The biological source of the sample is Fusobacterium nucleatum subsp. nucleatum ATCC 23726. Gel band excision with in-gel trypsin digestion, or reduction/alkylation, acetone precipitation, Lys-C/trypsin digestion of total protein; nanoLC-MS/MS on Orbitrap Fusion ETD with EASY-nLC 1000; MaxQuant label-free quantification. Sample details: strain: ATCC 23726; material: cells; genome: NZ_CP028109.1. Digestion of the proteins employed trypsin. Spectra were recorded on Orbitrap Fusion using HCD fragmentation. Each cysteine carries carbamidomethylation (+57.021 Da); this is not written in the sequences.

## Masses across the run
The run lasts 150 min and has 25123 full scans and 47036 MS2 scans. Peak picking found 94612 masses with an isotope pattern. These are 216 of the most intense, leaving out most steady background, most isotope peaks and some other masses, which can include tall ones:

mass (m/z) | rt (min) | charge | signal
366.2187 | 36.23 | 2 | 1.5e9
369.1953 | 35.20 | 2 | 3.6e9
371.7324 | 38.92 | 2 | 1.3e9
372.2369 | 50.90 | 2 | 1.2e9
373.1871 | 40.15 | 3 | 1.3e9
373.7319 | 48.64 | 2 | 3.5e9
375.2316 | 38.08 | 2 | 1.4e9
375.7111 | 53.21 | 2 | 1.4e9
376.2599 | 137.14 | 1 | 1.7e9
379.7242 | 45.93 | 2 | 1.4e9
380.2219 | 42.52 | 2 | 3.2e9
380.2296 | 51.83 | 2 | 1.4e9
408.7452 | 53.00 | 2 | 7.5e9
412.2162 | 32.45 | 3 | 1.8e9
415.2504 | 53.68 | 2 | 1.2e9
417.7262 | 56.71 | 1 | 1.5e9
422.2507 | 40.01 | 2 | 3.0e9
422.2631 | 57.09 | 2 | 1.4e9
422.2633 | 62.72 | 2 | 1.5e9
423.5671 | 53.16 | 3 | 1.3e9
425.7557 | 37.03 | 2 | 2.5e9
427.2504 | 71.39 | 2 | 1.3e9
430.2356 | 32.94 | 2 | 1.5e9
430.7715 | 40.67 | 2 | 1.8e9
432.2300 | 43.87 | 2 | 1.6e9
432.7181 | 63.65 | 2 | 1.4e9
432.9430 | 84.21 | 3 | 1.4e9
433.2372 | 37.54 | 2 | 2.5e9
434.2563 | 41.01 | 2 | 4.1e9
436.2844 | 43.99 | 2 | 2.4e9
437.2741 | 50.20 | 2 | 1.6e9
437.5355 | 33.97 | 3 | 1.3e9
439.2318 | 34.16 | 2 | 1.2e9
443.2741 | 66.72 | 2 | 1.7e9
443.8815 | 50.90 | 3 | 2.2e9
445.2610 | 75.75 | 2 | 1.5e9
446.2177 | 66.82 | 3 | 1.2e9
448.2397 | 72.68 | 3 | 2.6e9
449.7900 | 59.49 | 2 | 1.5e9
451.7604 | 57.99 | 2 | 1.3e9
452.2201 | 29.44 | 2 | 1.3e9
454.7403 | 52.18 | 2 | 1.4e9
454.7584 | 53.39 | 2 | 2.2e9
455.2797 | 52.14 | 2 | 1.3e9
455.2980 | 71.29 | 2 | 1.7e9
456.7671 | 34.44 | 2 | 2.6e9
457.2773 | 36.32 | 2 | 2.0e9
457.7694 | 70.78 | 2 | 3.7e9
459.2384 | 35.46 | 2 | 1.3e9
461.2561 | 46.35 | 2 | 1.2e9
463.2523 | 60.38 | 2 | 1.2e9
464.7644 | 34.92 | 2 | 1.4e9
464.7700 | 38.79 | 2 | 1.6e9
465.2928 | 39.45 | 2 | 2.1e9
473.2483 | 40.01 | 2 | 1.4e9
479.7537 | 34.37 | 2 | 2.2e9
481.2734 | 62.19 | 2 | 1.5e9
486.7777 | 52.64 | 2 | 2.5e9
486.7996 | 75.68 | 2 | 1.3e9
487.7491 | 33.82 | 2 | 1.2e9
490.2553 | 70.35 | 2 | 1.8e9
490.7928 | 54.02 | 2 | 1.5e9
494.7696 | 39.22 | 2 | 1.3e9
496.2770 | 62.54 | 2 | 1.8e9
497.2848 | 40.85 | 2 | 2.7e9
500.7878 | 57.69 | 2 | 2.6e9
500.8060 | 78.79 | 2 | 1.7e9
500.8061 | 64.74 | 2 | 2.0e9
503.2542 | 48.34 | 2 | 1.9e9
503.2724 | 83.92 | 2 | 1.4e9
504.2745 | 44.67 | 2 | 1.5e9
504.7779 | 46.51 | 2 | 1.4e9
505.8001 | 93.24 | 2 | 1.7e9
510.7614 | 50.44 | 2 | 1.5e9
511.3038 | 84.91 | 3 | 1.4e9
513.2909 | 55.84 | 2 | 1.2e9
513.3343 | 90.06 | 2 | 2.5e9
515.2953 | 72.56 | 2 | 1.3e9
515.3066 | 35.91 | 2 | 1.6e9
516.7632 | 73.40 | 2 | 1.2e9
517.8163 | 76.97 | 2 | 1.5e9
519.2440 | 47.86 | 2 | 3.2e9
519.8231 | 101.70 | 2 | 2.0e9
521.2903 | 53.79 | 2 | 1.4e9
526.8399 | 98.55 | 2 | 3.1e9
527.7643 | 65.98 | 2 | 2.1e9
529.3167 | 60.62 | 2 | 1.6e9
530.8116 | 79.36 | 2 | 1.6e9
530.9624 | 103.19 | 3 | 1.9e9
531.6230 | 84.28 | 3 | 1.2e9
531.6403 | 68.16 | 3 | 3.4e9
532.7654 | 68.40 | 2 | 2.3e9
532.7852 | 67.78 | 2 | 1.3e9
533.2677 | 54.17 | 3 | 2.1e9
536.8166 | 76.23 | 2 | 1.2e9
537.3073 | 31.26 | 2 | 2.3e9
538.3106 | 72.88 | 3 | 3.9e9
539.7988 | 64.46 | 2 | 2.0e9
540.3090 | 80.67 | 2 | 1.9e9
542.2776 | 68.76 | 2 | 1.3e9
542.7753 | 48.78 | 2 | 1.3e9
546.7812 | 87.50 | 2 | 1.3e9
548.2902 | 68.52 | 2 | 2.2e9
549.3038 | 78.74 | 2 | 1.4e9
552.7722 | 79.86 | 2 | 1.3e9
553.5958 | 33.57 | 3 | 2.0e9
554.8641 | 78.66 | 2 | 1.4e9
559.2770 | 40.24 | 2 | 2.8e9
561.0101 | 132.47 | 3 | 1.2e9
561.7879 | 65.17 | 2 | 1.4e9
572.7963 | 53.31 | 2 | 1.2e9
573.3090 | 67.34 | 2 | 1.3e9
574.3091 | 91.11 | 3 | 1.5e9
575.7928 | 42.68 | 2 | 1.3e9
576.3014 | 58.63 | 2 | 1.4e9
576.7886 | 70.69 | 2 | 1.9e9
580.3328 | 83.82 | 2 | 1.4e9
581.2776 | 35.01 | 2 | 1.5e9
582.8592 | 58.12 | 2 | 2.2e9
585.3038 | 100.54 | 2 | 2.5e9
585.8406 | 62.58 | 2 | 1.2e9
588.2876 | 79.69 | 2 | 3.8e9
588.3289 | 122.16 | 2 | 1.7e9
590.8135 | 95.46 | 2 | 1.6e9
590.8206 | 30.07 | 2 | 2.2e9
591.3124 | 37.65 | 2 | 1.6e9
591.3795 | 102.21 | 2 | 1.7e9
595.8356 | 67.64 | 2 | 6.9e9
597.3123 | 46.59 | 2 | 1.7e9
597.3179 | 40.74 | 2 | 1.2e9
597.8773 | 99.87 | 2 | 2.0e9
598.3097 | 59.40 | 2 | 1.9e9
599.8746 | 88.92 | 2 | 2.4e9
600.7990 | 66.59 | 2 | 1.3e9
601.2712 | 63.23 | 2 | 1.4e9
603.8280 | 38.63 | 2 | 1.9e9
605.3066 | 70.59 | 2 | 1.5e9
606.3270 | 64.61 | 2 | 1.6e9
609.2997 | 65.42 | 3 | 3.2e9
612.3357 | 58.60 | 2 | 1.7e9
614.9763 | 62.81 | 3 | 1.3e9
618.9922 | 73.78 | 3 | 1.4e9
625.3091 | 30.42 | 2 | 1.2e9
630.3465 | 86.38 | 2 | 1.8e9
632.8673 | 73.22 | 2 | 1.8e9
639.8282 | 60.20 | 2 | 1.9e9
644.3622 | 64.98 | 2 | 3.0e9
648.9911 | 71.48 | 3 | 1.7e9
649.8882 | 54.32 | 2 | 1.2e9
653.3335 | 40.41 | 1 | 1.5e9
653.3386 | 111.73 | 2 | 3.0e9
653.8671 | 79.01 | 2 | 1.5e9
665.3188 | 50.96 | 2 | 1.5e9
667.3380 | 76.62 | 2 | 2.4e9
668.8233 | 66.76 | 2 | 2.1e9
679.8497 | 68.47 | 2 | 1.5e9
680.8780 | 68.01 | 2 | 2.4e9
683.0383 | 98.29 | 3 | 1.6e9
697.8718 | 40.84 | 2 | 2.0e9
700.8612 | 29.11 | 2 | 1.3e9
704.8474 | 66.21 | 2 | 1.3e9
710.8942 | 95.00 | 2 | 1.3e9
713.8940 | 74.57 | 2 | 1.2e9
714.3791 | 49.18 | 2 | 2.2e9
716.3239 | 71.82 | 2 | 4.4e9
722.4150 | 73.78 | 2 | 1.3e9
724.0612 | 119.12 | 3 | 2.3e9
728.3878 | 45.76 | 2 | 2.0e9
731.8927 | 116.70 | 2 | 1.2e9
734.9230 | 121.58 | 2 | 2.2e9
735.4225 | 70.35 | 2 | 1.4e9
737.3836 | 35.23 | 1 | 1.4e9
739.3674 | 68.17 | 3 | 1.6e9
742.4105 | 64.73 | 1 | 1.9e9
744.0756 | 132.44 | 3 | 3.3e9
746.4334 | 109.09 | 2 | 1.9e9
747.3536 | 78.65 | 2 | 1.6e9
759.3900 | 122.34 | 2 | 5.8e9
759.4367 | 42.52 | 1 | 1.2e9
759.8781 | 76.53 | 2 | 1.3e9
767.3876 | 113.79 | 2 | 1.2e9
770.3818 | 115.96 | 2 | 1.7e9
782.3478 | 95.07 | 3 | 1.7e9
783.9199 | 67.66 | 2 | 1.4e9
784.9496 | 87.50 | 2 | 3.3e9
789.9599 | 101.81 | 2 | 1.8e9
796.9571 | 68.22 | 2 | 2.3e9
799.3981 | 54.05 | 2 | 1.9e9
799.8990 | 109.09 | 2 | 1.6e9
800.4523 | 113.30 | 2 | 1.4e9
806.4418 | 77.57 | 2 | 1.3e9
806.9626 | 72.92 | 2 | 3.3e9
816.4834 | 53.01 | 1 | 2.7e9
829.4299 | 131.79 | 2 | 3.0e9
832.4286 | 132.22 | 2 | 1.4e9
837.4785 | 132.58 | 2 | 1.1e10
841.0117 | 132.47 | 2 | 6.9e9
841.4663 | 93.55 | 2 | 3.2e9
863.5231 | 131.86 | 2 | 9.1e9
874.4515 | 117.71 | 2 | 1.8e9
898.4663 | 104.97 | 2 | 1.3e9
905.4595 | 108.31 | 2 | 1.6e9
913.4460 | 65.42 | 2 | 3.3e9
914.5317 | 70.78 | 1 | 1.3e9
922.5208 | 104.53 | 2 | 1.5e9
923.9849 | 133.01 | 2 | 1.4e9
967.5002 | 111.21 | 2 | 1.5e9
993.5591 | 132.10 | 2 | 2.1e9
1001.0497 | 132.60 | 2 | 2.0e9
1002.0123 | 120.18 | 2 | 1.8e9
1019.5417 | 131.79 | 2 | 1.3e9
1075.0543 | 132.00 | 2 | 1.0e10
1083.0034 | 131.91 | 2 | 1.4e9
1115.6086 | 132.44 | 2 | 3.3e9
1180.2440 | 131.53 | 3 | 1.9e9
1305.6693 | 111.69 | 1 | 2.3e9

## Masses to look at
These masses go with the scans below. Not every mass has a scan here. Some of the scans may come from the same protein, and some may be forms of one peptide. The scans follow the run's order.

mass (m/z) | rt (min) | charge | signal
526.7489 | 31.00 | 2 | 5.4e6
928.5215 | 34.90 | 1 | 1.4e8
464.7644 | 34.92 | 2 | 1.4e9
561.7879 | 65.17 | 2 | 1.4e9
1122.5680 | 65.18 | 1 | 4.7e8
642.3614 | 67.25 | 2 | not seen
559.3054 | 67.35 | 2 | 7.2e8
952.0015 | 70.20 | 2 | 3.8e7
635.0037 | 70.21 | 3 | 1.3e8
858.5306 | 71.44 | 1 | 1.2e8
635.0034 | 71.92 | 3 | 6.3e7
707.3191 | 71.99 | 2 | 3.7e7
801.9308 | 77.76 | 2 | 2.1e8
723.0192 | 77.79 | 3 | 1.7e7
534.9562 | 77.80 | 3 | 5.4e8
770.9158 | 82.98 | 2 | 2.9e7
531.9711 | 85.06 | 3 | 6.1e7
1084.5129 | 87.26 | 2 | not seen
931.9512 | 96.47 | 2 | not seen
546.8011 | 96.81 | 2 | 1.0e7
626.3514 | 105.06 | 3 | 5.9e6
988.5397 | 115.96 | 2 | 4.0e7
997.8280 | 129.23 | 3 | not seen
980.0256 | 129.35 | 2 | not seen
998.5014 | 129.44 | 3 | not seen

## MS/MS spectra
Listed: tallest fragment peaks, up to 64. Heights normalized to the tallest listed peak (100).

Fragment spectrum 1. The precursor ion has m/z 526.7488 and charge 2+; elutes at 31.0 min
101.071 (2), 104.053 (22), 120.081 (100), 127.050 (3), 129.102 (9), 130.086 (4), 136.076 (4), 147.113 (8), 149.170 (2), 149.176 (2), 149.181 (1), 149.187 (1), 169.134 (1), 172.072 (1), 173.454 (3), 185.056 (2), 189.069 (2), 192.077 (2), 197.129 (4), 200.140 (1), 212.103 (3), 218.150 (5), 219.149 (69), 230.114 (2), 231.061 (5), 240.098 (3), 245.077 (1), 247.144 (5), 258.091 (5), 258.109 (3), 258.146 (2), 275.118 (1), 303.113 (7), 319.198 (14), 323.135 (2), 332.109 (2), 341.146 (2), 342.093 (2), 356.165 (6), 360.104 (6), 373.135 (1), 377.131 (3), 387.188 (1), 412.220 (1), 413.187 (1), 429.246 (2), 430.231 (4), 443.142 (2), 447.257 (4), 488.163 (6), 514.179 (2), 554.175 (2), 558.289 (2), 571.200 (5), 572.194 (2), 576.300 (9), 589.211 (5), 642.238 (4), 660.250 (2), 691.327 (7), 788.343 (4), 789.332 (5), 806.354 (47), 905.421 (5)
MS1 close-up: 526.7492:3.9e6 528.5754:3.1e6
Best candidate: FVDDEQTAK, 0.99
Protein: Bacterial extracellular solute-binding protein, family 7 (HMPREF0397_0438, D5RB53)
Fragment annotation: immonium Q (101.07), immonium F (120.08), y1-H2O (129.10), y1-NH3 (130.09), y1 (147.11), y2-H2O (200.14), QT-H2O internal (212.10), y2 (218.15), a2 (219.15), QT internal (230.11), DD internal (231.06), EQ-H2O internal (240.10), DE internal (245.08), b2 (247.14), EQ internal (258.11), y3 (319.20), DDE-H2O internal (342.09), DDE internal (360.10), DEQ internal (373.14), y4-H2O (429.25), y4-NH3 (430.23), y4 (447.26), DDEQ internal (488.16), y5-H2O (558.29), y5 (576.30), y6 (691.33), y7-H2O (788.34), y7-NH3 (789.33), y7 (806.35), y8 (905.42)

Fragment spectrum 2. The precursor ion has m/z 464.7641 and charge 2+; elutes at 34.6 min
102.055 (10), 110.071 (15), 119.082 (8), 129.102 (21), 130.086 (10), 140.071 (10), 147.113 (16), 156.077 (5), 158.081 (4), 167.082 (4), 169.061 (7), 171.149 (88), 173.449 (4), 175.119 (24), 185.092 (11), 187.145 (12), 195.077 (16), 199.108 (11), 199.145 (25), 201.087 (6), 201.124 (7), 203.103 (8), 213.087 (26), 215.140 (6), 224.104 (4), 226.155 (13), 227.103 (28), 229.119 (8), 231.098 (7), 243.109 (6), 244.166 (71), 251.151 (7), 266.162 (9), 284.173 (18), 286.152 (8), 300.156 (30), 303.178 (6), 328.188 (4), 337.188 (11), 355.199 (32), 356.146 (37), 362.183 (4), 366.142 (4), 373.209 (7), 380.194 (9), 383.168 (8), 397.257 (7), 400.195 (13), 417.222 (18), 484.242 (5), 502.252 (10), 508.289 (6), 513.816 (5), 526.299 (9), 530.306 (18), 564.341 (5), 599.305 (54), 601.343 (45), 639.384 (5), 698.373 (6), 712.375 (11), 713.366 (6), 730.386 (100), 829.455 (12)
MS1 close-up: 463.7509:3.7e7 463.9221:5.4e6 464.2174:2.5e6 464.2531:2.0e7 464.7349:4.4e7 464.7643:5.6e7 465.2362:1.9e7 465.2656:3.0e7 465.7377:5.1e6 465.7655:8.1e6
Best candidate: VVEAINQR, 0.99
Protein: Bacterial extracellular solute-binding protein, family 7 (HMPREF0397_0438, D5RB53)
Fragment annotation: immonium E (102.06), a2 (171.15), y1 (175.12), b2 (199.15), y2-NH3 (286.15), VEA internal (300.16), y2 (303.18), b3 (328.19), y3-NH3 (400.20), y3 (417.22), y4 (530.31), y5 (601.34), y6-H2O (712.38), y6-NH3 (713.37), y6 (730.39), y7 (829.46)
Probably mixed in: ETVPEEPK [z=2] - y1 (147.11), b2 (231.10), y2 (244.17), y3 (373.21), y4 (502.25), y5 (599.31), y6 (698.37)

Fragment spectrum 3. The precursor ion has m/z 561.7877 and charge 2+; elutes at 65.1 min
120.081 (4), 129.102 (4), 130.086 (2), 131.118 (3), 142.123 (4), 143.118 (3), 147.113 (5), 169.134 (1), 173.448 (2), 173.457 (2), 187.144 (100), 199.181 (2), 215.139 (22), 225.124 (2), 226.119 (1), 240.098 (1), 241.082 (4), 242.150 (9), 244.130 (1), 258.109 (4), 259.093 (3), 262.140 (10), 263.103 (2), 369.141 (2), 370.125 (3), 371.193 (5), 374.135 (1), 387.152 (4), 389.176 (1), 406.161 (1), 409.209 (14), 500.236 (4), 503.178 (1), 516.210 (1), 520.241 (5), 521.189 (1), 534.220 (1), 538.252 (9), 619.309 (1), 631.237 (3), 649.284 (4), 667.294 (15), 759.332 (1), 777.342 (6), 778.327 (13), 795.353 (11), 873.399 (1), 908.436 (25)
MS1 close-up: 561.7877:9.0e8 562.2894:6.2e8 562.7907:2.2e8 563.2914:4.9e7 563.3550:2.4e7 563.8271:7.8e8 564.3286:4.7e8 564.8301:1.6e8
Best candidate: TIIQEEFDK, 0.99
Protein: Bacterial extracellular solute-binding protein, family 7 (HMPREF0397_0438, D5RB53)
Fragment annotation: immonium F (120.08), y1-H2O (129.10), y1-NH3 (130.09), y1 (147.11), a2 (187.14), b2 (215.14), QE-H2O internal (240.10), EE-H2O internal (241.08), IQ internal (242.15), y2-H2O (244.13), QE internal (258.11), EE internal (259.09), y2 (262.14), FD internal (263.10), QEE-H2O internal (369.14), IQE internal (371.19), QEE internal (387.15), y6-H2O++ (389.18), EEF internal (406.16), y3 (409.21), IQEE internal (500.24), y4-H2O (520.24), EEFD internal (521.19), QEEF internal (534.22), y4 (538.25), y5-H2O (649.28), y5 (667.29), y6-H2O (777.34), y6-NH3 (778.33), y6 (795.35), y7 (908.44)

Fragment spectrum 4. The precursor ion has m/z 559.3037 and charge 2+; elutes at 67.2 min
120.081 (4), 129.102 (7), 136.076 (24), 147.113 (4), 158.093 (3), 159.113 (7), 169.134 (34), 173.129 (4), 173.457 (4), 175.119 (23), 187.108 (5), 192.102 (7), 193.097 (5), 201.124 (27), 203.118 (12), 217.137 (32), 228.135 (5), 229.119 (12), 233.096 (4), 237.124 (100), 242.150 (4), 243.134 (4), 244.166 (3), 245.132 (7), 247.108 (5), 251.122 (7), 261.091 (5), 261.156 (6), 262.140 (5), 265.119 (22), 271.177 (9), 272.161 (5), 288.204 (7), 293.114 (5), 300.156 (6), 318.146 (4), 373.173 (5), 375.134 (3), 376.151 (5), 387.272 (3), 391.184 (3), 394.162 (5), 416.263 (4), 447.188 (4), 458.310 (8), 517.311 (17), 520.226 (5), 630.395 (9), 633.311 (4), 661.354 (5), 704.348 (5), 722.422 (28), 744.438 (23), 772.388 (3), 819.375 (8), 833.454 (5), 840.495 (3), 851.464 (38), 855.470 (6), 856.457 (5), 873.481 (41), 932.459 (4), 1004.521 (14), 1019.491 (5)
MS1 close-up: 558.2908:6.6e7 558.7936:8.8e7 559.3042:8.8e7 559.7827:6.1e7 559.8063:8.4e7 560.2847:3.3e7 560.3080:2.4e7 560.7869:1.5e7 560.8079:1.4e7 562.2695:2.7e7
Best candidate: IMENLTQIR, 0.99
Protein: Bacterial extracellular solute-binding protein, family 7 (HMPREF0397_0438, D5RB53)
Fragment annotation: y1-NH3 (158.09), y1 (175.12), a2 (217.14), b2 (245.13), y2-NH3 (271.18), y2 (288.20), MEN internal (375.13), y3 (416.26), y4 (517.31), y5 (630.40), y6 (744.44), y7-H2O (855.47), y7-NH3 (856.46), y7 (873.48), y8 (1004.52)
Probably mixed in: TYEYTAVLR [z=2] - b2 (265.12), y3 (387.27), b3 (394.16), y4 (458.31), y6 (722.42), y7 (851.46)

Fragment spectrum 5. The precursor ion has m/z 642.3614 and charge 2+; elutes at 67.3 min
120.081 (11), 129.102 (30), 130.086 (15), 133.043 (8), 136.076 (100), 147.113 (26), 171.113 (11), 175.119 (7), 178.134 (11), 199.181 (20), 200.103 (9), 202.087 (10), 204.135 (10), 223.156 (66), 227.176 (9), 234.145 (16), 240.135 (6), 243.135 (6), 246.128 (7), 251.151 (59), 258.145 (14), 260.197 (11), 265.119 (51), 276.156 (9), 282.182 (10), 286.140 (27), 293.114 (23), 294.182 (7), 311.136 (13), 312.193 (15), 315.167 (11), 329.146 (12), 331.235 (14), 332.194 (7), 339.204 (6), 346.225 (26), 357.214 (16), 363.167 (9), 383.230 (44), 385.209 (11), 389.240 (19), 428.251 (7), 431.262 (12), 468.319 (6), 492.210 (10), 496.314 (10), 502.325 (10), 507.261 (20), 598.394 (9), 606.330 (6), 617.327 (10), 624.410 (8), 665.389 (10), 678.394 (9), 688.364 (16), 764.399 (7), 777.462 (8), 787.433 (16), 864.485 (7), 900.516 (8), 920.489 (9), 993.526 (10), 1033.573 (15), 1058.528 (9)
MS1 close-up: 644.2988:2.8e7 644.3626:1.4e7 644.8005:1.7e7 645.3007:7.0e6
Best candidate: HLLGVSAVCISK, 0.99
Protein: Bacterial extracellular solute-binding protein, family 7 (HMPREF0397_0438, D5RB53)
Fragment annotation: y1-H2O (129.10), y1-NH3 (130.09), immonium C(cam) (133.04), y1 (147.11), a2 (223.16), y2 (234.15), VSA-H2O internal (240.14), b2 (251.15), VSA internal (258.15), GVSA internal (315.17), b3-H2O (346.23), LGVS internal (357.21), y4 (507.26), y5 (606.33), b7 (678.39), y7 (764.40), b8 (777.46), y9 (920.49), y10 (1033.57)
Probably mixed in: YEEAQYILEK [z=2] - y2 (276.16), b2 (293.11), y3 (389.24), y4 (502.33), y5 (665.39), y7 (864.49), y8 (993.53)

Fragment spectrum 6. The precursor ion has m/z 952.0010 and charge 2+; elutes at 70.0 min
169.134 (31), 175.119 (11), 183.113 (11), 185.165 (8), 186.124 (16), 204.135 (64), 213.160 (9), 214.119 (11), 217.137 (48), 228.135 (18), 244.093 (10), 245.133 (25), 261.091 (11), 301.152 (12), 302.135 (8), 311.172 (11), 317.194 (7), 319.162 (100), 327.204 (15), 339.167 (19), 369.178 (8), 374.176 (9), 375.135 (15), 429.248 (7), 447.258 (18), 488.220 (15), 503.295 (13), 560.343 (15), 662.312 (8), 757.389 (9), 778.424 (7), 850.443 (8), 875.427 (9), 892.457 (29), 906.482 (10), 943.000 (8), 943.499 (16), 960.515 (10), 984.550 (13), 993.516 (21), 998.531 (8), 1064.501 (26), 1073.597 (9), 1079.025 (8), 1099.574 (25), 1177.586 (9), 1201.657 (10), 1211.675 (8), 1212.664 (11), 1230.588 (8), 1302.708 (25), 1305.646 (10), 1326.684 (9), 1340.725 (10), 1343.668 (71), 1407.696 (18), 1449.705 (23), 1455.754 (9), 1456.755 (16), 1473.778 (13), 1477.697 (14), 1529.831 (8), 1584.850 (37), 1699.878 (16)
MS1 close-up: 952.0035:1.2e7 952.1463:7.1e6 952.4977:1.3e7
Compared with scan 4, the neutral mass is about 785.39 Da heavier. Recurring here: that scan's b2. Moved by the same mass: that scan's y1 to 960.52 (y8 here), y2 to 1073.60 (y9 here), y3 to 1201.66 (y10 here), y4 to 1302.71 (y11 here), y6 to 1529.83 (y13 here).
Best candidate: IMENLTQIREDIKN(+0.98)GK, 0.99
Protein: Bacterial extracellular solute-binding protein, family 7 (HMPREF0397_0438, D5RB53)
Fragment annotation: y2-H2O (186.12), y2 (204.14), a2 (217.14), NL internal (228.14), EN internal (244.09), b2 (245.13), ME internal (261.09), y3-H2O (301.15), y3-NH3 (302.14), y3 (319.16), b3 (374.18), MEN internal (375.14), y4-H2O (429.25), y4 (447.26), b4 (488.22), y5 (560.34), b14++ (850.44), precursor-H2O++ (943.00), b8 (943.50), y8 (960.52), y9 (1073.60), y10 (1201.66), y11 (1302.71), b11 (1343.67), b12 (1456.76), y13 (1529.83), b13 (1584.85), b14 (1699.88)

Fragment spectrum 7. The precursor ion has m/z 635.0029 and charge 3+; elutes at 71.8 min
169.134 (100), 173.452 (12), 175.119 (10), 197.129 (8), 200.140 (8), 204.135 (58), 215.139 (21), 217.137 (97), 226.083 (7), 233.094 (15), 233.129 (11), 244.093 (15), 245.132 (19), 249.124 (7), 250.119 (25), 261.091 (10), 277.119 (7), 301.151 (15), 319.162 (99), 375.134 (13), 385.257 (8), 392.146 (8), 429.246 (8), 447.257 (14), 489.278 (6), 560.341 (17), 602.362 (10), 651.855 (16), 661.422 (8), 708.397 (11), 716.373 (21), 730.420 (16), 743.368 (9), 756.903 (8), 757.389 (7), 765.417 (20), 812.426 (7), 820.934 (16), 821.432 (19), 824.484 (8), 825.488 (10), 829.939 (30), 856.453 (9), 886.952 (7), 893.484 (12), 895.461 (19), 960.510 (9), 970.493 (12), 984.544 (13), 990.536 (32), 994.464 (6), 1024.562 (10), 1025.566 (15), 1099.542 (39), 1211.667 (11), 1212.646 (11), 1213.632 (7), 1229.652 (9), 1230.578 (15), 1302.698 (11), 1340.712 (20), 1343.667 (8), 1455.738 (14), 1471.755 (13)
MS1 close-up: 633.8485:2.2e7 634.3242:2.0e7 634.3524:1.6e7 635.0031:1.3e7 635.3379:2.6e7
Same neutral mass as scan 6, in a different charge state, but 2 min later. Shared peaks include that scan's b2, b11, y2, y3, y4, y5, y8 and y11.
Best candidate: IMENLTQIREDIKN(+0.98)GK, 0.98
Protein: Bacterial extracellular solute-binding protein, family 7 (HMPREF0397_0438, D5RB53)
Fragment annotation: LT-H2O internal (197.13), y2 (204.14), LT internal (215.14), a2 (217.14), EN-H2O internal (226.08), ME-CO internal (233.09), EN internal (244.09), b2 (245.13), ME internal (261.09), y3-H2O (301.15), y3 (319.16), MEN internal (375.13), y4-H2O (429.25), y4 (447.26), y5 (560.34), y11++ (651.86), y12++ (708.40), y13-NH3++ (756.90), y13++ (765.42), y14-H2O++ (820.93), y14-NH3++ (821.43), y14++ (829.94), y15-NH3++ (886.95), y15++ (895.46), y8 (960.51), y11 (1302.70), b11 (1343.67)

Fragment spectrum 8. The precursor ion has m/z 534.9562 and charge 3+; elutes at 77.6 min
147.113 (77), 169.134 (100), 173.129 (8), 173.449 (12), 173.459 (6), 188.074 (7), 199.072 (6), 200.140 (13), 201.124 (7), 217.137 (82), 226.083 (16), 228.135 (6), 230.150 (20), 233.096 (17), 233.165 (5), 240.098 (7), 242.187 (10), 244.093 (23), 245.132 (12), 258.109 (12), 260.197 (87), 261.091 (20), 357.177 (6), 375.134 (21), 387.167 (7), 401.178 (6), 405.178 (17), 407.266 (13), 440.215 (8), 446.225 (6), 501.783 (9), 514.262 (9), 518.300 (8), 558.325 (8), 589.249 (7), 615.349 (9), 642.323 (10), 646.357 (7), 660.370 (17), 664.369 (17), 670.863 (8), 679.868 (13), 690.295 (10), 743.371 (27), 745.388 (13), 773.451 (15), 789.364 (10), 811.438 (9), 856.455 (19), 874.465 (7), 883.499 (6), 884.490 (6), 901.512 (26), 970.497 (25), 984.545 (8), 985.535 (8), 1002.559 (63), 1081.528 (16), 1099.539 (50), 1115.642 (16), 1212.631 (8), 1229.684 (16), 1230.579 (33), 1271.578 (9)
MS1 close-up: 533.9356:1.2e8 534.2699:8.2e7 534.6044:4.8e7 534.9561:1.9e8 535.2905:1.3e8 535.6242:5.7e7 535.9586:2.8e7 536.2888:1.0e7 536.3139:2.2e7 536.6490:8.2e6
Relative to scan 4, this peptide measures about 485.25 Da heavier. The peaks in common include that scan's b2. Shifted by that mass: scan 4's y1 to 660.37 (y5 here), y2 to 773.45 (y6 here), y3 to 901.51 (y7 here), y4 to 1002.56 (y8 here), y5 to 1115.64 (y9 here).
Best candidate: IMENLTQIREDIK, 0.99
Protein: Bacterial extracellular solute-binding protein, family 7 (HMPREF0397_0438, D5RB53)
Fragment annotation: y1 (147.11), NL-CO internal (200.14), a2 (217.14), EN-H2O internal (226.08), NL internal (228.14), ME-CO internal (233.10), y2-H2O (242.19), EN internal (244.09), b2 (245.13), y2 (260.20), ME internal (261.09), ENL internal (357.18), MEN internal (375.13), RED internal (401.18), y8++ (501.78), IRED internal (514.26), y9++ (558.33), y10++ (615.35), y5 (660.37), y11-H2O++ (670.86), y11++ (679.87), y12++ (745.39), y6 (773.45), y7-H2O (883.50), y7-NH3 (884.49), y7 (901.51), y8-H2O (984.55), y8-NH3 (985.54), y8 (1002.56), y9 (1115.64), y10 (1229.68)
Probably mixed in: VTKTDEDFEQFIK [z=3] - b2 (201.12), y3 (407.27), y5 (664.37), b7 (789.36), y6 (811.44), y10 (1271.58)

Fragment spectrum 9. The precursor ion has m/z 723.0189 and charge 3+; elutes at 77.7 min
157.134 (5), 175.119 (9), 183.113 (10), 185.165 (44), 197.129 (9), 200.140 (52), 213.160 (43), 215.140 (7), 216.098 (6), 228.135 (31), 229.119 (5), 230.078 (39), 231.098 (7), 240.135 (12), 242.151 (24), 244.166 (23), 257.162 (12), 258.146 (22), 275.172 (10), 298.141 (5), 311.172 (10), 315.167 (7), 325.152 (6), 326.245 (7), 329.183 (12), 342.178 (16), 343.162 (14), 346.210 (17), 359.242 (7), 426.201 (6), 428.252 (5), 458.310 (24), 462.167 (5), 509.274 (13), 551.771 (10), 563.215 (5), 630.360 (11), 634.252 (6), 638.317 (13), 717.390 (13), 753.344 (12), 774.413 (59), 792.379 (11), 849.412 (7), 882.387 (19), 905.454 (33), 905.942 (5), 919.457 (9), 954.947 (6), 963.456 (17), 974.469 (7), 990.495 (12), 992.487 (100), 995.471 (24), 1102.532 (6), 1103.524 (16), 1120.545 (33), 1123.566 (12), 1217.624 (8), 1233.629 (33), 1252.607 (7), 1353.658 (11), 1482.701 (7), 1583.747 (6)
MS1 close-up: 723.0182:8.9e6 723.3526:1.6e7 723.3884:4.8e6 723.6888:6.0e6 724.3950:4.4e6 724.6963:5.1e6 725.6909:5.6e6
Best candidate: GALDNLTETEKLEDEYAQK, 0.99
Protein: Bacterial extracellular solute-binding protein, family 7 (HMPREF0397_0438, D5RB53)
Fragment annotation: b3 (242.15), y2-H2O (257.16), y2-NH3 (258.15), y2 (275.17), y3-NH3 (329.18), LDN internal (343.16), y3 (346.21), y4 (509.27), y5 (638.32), y6 (753.34), y13++ (792.38), y7 (882.39), y15++ (905.94), y16-NH3++ (954.95), y16++ (963.46), y8 (995.47), y9 (1123.57), y10 (1252.61), y11 (1353.66), y12 (1482.70), y13 (1583.75)

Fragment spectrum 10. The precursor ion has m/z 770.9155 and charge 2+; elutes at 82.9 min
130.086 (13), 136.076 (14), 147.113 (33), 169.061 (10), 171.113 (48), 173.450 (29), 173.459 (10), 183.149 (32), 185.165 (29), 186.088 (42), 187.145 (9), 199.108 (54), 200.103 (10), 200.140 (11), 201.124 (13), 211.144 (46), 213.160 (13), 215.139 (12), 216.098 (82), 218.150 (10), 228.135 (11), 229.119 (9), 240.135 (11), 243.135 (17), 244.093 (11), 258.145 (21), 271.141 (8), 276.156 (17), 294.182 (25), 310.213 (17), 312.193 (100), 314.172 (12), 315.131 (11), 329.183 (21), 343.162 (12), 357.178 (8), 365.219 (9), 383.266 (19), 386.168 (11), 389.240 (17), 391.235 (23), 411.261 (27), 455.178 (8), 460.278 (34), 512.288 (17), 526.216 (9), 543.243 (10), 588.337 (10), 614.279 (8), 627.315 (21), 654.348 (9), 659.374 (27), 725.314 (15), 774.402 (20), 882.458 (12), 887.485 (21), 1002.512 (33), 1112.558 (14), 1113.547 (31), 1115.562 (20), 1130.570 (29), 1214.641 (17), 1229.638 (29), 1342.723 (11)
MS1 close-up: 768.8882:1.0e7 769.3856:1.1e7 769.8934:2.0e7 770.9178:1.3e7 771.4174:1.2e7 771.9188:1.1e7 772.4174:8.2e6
Best candidate: TPLVQDLN(+0.98)AQALEK, 0.99
Protein: Bacterial extracellular solute-binding protein, family 7 (HMPREF0397_0438, D5RB53)
Fragment annotation: y1-NH3 (130.09), y1 (147.11), a2 (171.11), PL-CO internal (183.15), LV-CO internal (185.17), b2 (199.11), AQ internal (200.10), VQ-CO internal (200.14), DL-CO internal (201.12), PL internal (211.14), LV internal (213.16), LE-CO internal (215.14), QD-CO internal (216.10), VQ internal (228.14), DL internal (229.12), LE internal (243.14), QD internal (244.09), y2-H2O (258.15), AQA internal (271.14), y2 (276.16), b3-H2O (294.18), PLV internal (310.21), b3 (312.19), ALE internal (314.17), N(+0.98)AQ internal (315.13), VQD internal (343.16), QDL internal (357.18), a4 (383.27), N(+0.98)AQA internal (386.17), y3 (389.24), b4 (411.26), y4 (460.28), y5 (588.34), b6 (654.35), y6 (659.37), y7 (774.40), b8 (882.46), y8 (887.49), y9 (1002.51), y10-H2O (1112.56), y10-NH3 (1113.55), y10 (1130.57), y11 (1229.64), y12 (1342.72)

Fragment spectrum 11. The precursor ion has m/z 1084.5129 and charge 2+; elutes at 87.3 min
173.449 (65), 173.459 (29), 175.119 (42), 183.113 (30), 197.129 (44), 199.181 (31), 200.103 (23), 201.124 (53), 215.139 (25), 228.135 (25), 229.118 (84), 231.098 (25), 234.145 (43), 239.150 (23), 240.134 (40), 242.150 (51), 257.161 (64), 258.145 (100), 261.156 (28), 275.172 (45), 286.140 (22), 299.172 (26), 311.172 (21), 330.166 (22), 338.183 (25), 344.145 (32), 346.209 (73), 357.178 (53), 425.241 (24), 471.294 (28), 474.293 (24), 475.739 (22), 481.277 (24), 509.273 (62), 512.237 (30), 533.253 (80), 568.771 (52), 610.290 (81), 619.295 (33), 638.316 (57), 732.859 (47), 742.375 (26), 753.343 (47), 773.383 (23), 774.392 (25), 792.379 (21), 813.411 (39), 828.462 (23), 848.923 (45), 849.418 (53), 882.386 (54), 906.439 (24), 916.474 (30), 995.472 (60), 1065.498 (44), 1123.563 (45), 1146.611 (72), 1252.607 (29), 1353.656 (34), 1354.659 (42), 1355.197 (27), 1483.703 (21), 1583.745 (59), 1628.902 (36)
Against scan 9, the neutral mass is about 0.98 Da heavier. Recurring here: scan 9's y6, y7, y8, y9, y10, y11, y13 and y13++. Moved by the same mass, divided by the ion's charge: that scan's y15++ to 906.44.
Best candidate: GALDN(+0.98)LTETEKLEDEYAQK, 0.95
Protein: Bacterial extracellular solute-binding protein, family 7 (HMPREF0397_0438, D5RB53)
Fragment annotation: b3 (242.15), y2-H2O (257.16), y2-NH3 (258.15), y2 (275.17), N(+0.98)LT internal (330.17), LDN(+0.98) internal (344.15), y3 (346.21), b4 (357.18), y4 (509.27), y5 (638.32), y6 (753.34), y13++ (792.38), y14++ (848.92), y14++ isotope (849.42), y7 (882.39), y15++ (906.44), y8 (995.47), y9 (1123.56), y10 (1252.61), y11 (1353.66), y11 isotope (1354.66), y13 (1583.75)

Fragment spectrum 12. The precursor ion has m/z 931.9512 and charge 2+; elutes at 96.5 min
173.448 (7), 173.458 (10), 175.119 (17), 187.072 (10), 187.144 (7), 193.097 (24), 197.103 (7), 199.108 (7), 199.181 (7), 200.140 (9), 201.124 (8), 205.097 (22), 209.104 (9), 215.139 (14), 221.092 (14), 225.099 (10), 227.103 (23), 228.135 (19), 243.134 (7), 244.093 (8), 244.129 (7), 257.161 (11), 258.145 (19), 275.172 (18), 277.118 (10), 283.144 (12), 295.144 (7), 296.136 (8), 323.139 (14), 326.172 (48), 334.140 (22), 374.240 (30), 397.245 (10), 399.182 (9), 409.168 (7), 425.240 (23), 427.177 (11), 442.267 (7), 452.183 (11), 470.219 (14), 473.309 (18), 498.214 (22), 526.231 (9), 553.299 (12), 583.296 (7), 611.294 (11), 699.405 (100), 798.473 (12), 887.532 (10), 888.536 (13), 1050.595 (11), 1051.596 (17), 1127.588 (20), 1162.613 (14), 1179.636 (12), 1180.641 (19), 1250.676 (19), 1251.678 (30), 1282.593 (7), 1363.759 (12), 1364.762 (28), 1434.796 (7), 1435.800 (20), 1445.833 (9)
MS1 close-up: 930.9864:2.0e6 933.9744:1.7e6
Best candidate: GYFGEFGGSYVPEVVQK, 0.99
Protein: Tryptophan synthase beta chain (trpB, Q8RGH8)
Fragment annotation: a2 (193.10), b2 (221.09), y2-H2O (257.16), y2-NH3 (258.15), y2 (275.17), VPE internal (326.17), FGE internal (334.14), y3 (374.24), VPEV internal (425.24), y4 (473.31), y10++ (553.30), y6 (699.41), y7 (798.47), y11 (1162.61)
Probably mixed in: AMSHALAEYGATLVLASR [z=2] - y1 (175.12), b4 (427.18), b5 (498.21), b6 (611.29), y9 (887.53), y10 (1050.60), y11 (1179.64), y12 (1250.68), y13 (1363.76), y14 (1434.80)

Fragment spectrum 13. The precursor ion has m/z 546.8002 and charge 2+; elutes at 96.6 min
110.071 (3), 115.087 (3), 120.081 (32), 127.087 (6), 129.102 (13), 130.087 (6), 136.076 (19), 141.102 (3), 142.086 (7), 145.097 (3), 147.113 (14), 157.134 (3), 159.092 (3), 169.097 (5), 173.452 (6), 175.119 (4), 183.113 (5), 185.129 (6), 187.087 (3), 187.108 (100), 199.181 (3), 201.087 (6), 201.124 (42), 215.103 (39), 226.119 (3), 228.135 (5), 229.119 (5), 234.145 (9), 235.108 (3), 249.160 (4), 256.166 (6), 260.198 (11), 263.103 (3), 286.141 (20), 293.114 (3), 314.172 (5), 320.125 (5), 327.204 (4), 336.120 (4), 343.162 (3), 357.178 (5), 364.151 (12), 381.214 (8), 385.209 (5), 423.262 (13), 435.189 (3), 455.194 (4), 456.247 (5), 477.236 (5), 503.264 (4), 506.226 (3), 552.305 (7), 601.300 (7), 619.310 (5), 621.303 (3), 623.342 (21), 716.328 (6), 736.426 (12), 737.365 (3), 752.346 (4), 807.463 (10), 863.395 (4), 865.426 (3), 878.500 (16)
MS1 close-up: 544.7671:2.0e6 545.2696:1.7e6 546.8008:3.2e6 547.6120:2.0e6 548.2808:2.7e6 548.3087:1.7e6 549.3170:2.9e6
Best candidate: DVAAIAEYLK, 0.99
Protein: Tryptophan synthase beta chain (trpB, Q8RGH8)
Fragment annotation: y1-H2O (129.10), y1-NH3 (130.09), immonium Y (136.08), y1 (147.11), AI-CO internal (157.13), AI internal (185.13), a2 (187.11), AE internal (201.09), b2 (215.10), AAI internal (256.17), y2 (260.20), b3 (286.14), EY internal (293.11), IAE internal (314.17), AAIA internal (327.20), b4 (357.18), AEY internal (364.15), AIAE internal (385.21), y3 (423.26), IAEY internal (477.24), y4 (552.31), y5 (623.34), y6 (736.43), y7 (807.46), y8 (878.50)

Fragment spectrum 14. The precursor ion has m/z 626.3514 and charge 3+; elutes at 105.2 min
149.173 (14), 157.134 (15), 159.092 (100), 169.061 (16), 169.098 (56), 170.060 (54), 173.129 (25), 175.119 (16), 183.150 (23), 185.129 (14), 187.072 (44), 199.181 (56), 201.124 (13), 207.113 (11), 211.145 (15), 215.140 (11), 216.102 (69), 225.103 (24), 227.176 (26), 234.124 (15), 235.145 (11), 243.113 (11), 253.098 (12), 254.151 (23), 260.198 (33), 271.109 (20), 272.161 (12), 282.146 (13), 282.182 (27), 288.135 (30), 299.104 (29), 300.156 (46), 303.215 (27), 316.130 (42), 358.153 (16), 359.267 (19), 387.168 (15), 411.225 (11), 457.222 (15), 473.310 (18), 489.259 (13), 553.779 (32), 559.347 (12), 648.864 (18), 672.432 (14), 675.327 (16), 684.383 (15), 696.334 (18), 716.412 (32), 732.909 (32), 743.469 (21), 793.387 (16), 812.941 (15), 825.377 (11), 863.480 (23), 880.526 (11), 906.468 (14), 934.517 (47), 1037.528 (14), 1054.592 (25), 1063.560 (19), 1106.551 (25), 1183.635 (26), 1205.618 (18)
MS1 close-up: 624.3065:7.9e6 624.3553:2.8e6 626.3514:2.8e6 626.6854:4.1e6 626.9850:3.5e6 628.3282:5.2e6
Best candidate: EGIIPAIESSHALAEVIK, 0.99
Protein: Tryptophan synthase beta chain (trpB, Q8RGH8)
Fragment annotation: b2-H2O (169.06), b2 (187.07), y2 (260.20), a3 (272.16), b3-H2O (282.15), IPA internal (282.18), b3 (300.16), y3 (359.27), PAIE internal (411.23), y5 (559.35), y12++ (648.86), y6 (672.43), y13++ (684.38), y14++ (732.91), y7 (743.47), y8 (880.53), y10 (1054.59), y11 (1183.64), b12 (1205.62)

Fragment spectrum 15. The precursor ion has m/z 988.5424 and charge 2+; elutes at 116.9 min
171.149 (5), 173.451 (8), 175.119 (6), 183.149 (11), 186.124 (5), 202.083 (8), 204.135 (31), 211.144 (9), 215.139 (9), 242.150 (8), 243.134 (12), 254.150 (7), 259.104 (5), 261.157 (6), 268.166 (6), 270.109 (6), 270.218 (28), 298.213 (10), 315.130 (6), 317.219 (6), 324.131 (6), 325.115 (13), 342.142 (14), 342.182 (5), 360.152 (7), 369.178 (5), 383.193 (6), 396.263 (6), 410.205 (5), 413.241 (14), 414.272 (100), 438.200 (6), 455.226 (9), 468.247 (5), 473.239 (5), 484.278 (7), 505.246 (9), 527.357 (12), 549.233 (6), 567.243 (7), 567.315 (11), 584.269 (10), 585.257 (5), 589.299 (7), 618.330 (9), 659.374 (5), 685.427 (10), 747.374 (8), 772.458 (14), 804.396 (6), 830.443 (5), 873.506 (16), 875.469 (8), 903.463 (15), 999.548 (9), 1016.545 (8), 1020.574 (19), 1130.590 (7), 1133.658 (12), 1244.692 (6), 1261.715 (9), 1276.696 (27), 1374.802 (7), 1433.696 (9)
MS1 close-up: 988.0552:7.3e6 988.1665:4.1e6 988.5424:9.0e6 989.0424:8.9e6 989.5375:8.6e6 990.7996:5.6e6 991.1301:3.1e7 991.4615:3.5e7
Best candidate: SNGTLELQLFTSGTLPIGK, 0.99
Protein: Bacterial extracellular solute-binding protein, family 7 (HMPREF0397_0438, D5RB53)
Fragment annotation: LP-CO internal (183.15), y2-H2O (186.12), b2 (202.08), y2 (204.14), LP internal (211.14), TL internal (215.14), LQ internal (242.15), LE internal (243.13), b3 (259.10), PIG internal (268.17), y3 (317.22), b4-H2O (342.14), b4 (360.15), y4-H2O (396.26), y4 (414.27), b5-H2O (455.23), b5 (473.24), LELQ internal (484.28), y5 (527.36), b6-H2O (584.27), b6-NH3 (585.26), y7 (685.43), y8 (772.46), y9 (873.51), y10 (1020.57), y11 (1133.66), y12-NH3 (1244.69), y12 (1261.72), y13 (1374.80)

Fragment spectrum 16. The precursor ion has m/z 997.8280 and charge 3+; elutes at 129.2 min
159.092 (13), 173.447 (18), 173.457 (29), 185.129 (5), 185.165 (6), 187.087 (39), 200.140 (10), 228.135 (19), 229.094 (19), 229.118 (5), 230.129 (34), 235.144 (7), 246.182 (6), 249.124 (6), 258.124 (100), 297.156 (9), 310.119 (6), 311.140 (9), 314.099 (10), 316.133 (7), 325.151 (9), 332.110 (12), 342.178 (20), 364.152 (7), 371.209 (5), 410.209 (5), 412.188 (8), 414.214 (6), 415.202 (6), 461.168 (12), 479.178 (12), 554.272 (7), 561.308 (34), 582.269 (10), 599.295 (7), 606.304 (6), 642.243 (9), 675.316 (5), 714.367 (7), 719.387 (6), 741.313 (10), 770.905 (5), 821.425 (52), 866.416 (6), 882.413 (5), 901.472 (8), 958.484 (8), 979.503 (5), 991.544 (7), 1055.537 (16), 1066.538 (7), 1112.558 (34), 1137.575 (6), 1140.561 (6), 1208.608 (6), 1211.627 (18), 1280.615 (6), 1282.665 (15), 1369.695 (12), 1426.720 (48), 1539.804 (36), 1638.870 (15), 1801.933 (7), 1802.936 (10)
Best candidate: AWINNIDDTFYVLGSAVGPHPYPSMVK, 0.99
Protein: Tryptophan synthase beta chain (trpB, Q8RGH8) (or a close relative)
Fragment annotation: immonium W (159.09), IN-CO internal (200.14), IN internal (228.14), NN internal (229.09), ID internal (229.12), a2 (230.13), y2 (246.18), TF internal (249.12), b2 (258.12), FY internal (311.14), DDT-H2O internal (314.10), PSM internal (316.13), DDT internal (332.11), INN internal (342.18), DTF internal (364.15), b3 (371.21), FYV internal (410.21), TFY internal (412.19), WIN internal (414.21), PSMV internal (415.20), DDTF internal (479.18), y5 (561.31), b5-NH3 (582.27), b5 (599.30), PYPSMV internal (675.32), y7 (821.43), y17++ (901.47), y8 (958.48), y9 (1055.54), y10 (1112.56), y21++ (1140.56), y11 (1211.63), y12 (1282.67), y13 (1369.70), y14 (1426.72), y15 (1539.80), y16 (1638.87), y17 (1801.93), y17 isotope (1802.94)

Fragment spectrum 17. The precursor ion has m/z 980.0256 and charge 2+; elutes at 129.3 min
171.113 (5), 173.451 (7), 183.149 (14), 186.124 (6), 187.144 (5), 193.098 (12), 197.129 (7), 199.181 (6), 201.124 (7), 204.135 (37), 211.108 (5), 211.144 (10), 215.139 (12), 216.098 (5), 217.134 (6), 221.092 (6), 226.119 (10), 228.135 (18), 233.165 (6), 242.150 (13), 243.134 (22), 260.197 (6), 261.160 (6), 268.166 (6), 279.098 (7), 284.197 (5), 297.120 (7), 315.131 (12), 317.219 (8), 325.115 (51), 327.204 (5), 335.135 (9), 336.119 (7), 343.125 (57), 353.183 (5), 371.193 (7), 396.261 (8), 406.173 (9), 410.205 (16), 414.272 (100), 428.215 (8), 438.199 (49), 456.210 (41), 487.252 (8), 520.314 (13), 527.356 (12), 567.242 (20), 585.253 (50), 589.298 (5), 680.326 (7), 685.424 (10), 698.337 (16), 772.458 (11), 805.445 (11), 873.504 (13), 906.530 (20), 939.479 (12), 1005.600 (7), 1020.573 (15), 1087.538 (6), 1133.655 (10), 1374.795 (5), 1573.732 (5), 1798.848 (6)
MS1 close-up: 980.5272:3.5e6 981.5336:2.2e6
Against scan 15, the neutral mass is about 17.03 Da lighter. Recurring here: scan 15's y4, y5, y7, y8, y9, y10, y11 and y13. Moved by the same mass: that scan's b4 to 343.13, b5 to 456.21.
Best candidate: SN(-17.03)GTLELQLFTSGTLPIGK, 0.70; else something else, 0.30
Protein: Bacterial extracellular solute-binding protein, family 7 (HMPREF0397_0438, D5RB53), if the peptide is right
Fragment annotation: IG internal (171.11), LP-CO internal (183.15), y2-H2O (186.12), TL-CO internal (187.14), TL-H2O internal (197.13), y2 (204.14), LP internal (211.14), TL internal (215.14), LF-CO internal (233.17), LQ internal (242.15), LE internal (243.13), LF internal (261.16), PIG internal (268.17), a4 (315.13), y3 (317.22), b4-H2O (325.12), b4 (343.13), ELQ-H2O internal (353.18), ELQ internal (371.19), y4-H2O (396.26), y4 (414.27), a5 (428.22), b5-H2O (438.20), b5 (456.21), y5 (527.36), b6-H2O (567.24), b6 (585.25), b7-H2O (680.33), y7 (685.42), b7 (698.34), y8 (772.46), y9 (873.50), b9 (939.48), y10 (1020.57), y11 (1133.66), y13 (1374.80)

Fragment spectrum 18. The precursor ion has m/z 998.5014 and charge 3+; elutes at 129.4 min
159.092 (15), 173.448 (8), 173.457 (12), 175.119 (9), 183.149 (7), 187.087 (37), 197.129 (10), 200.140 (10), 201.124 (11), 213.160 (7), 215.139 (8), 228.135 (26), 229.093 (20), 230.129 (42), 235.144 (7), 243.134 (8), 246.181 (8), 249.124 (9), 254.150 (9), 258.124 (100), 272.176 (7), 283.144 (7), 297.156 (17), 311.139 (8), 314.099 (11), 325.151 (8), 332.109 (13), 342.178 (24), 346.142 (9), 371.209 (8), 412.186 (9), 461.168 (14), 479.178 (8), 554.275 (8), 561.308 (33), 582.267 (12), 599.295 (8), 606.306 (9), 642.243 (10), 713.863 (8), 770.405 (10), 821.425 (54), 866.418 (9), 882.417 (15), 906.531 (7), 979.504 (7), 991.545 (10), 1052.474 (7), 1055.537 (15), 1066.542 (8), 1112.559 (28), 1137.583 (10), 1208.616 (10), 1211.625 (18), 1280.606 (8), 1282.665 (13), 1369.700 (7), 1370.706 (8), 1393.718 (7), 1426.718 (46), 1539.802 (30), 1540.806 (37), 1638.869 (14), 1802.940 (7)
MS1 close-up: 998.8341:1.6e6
Best candidate: AWINNINDTFYVLGSAVGPHPYPSMVK via the M+3 peak, 0.70; else AWINNIN(+0.98)DTFYVLGSAVGPHPYPSMVK via the M+2 peak, 0.25
Protein: Tryptophan synthase beta chain (trpB, Q8RGH8)
Fragment annotation (first sequence): immonium W (159.09), IN-CO internal (200.14), VL internal (213.16), IN internal (228.14), NN internal (229.09), a2 (230.13), y2 (246.18), TF internal (249.12), VGP internal (254.15), b2 (258.12), FY-CO internal (283.14), FY internal (311.14), INN internal (342.18), b3 (371.21), TFY internal (412.19), y5 (561.31), b5-NH3 (582.27), b5 (599.30), y14++ (713.86), y15++ (770.41), y7 (821.43), y9 (1055.54), y10 (1112.56), y11 (1211.63), y12 (1282.67), y13 (1369.70), y13 isotope (1370.71), y14 (1426.72), y15 (1539.80), y15 isotope (1540.81), y16 (1638.87)

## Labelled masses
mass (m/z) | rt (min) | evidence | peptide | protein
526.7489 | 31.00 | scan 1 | FVDDEQTAK | Bacterial extracellular solute-binding protein, family 7 (D5RB53)
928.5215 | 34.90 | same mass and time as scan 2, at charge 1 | VVEAINQR | Bacterial extracellular solute-binding protein, family 7 (D5RB53)
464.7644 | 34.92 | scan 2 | VVEAINQR | Bacterial extracellular solute-binding protein, family 7 (D5RB53)
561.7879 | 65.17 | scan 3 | TIIQEEFDK | Bacterial extracellular solute-binding protein, family 7 (D5RB53)
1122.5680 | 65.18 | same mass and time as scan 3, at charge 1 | TIIQEEFDK | Bacterial extracellular solute-binding protein, family 7 (D5RB53)
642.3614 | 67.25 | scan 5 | HLLGVSAVCISK | Bacterial extracellular solute-binding protein, family 7 (D5RB53)
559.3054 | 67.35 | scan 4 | IMENLTQIR | Bacterial extracellular solute-binding protein, family 7 (D5RB53)
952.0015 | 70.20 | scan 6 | IMENLTQIREDIKN(+0.98)GK | Bacterial extracellular solute-binding protein, family 7 (D5RB53)
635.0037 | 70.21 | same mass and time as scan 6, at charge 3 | IMENLTQIREDIKN(+0.98)GK | Bacterial extracellular solute-binding protein, family 7 (D5RB53)
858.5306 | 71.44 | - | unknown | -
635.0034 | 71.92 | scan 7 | IMENLTQIREDIKN(+0.98)GK | Bacterial extracellular solute-binding protein, family 7 (D5RB53)
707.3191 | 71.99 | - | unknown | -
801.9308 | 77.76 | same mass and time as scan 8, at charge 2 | IMENLTQIREDIK | Bacterial extracellular solute-binding protein, family 7 (D5RB53)
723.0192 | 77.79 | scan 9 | GALDNLTETEKLEDEYAQK | Bacterial extracellular solute-binding protein, family 7 (D5RB53)
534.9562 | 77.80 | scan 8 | IMENLTQIREDIK | Bacterial extracellular solute-binding protein, family 7 (D5RB53)
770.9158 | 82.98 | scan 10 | TPLVQDLN(+0.98)AQALEK | Bacterial extracellular solute-binding protein, family 7 (D5RB53)
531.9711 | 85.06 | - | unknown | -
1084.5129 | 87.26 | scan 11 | GALDN(+0.98)LTETEKLEDEYAQK | Bacterial extracellular solute-binding protein, family 7 (D5RB53)
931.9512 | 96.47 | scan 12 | GYFGEFGGSYVPEVVQK | trpB
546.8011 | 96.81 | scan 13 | DVAAIAEYLK | trpB
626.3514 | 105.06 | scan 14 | EGIIPAIESSHALAEVIK | trpB
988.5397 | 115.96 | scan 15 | SNGTLELQLFTSGTLPIGK | Bacterial extracellular solute-binding protein, family 7 (D5RB53)
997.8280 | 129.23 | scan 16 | AWINNIDDTFYVLGSAVGPHPYPSMVK | trpB (or a close relative)
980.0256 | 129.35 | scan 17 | SN(-17.03)GTLELQLFTSGTLPIGK (uncertain) | Bacterial extracellular solute-binding protein, family 7 (D5RB53), if the peptide is right
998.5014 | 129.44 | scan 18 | AWINNINDTFYVLGSAVGPHPYPSMVK via the M+3 peak (uncertain) | trpB

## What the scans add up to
- Scans 1, 2, 3, 4, 5, 6, 7, 8, 9, 10, 11 and 15: 10 peptides of Bacterial extracellular solute-binding protein, family 7 (HMPREF0397_0438, D5RB53). These scans cover residues 47-55, 60-86, 135-148, 244-255, 267-294 and 332-347 of its 347 residues. Scan 17 may belong here too.
- Scans 12, 13, 14, 16 and 18: 5 peptides of Tryptophan synthase beta chain (trpB, Q8RGH8). These scans cover residues 8-24, 178-204, 345-362 and 384-393 of its 395 residues. 1 of the peptides could also come from a close relative.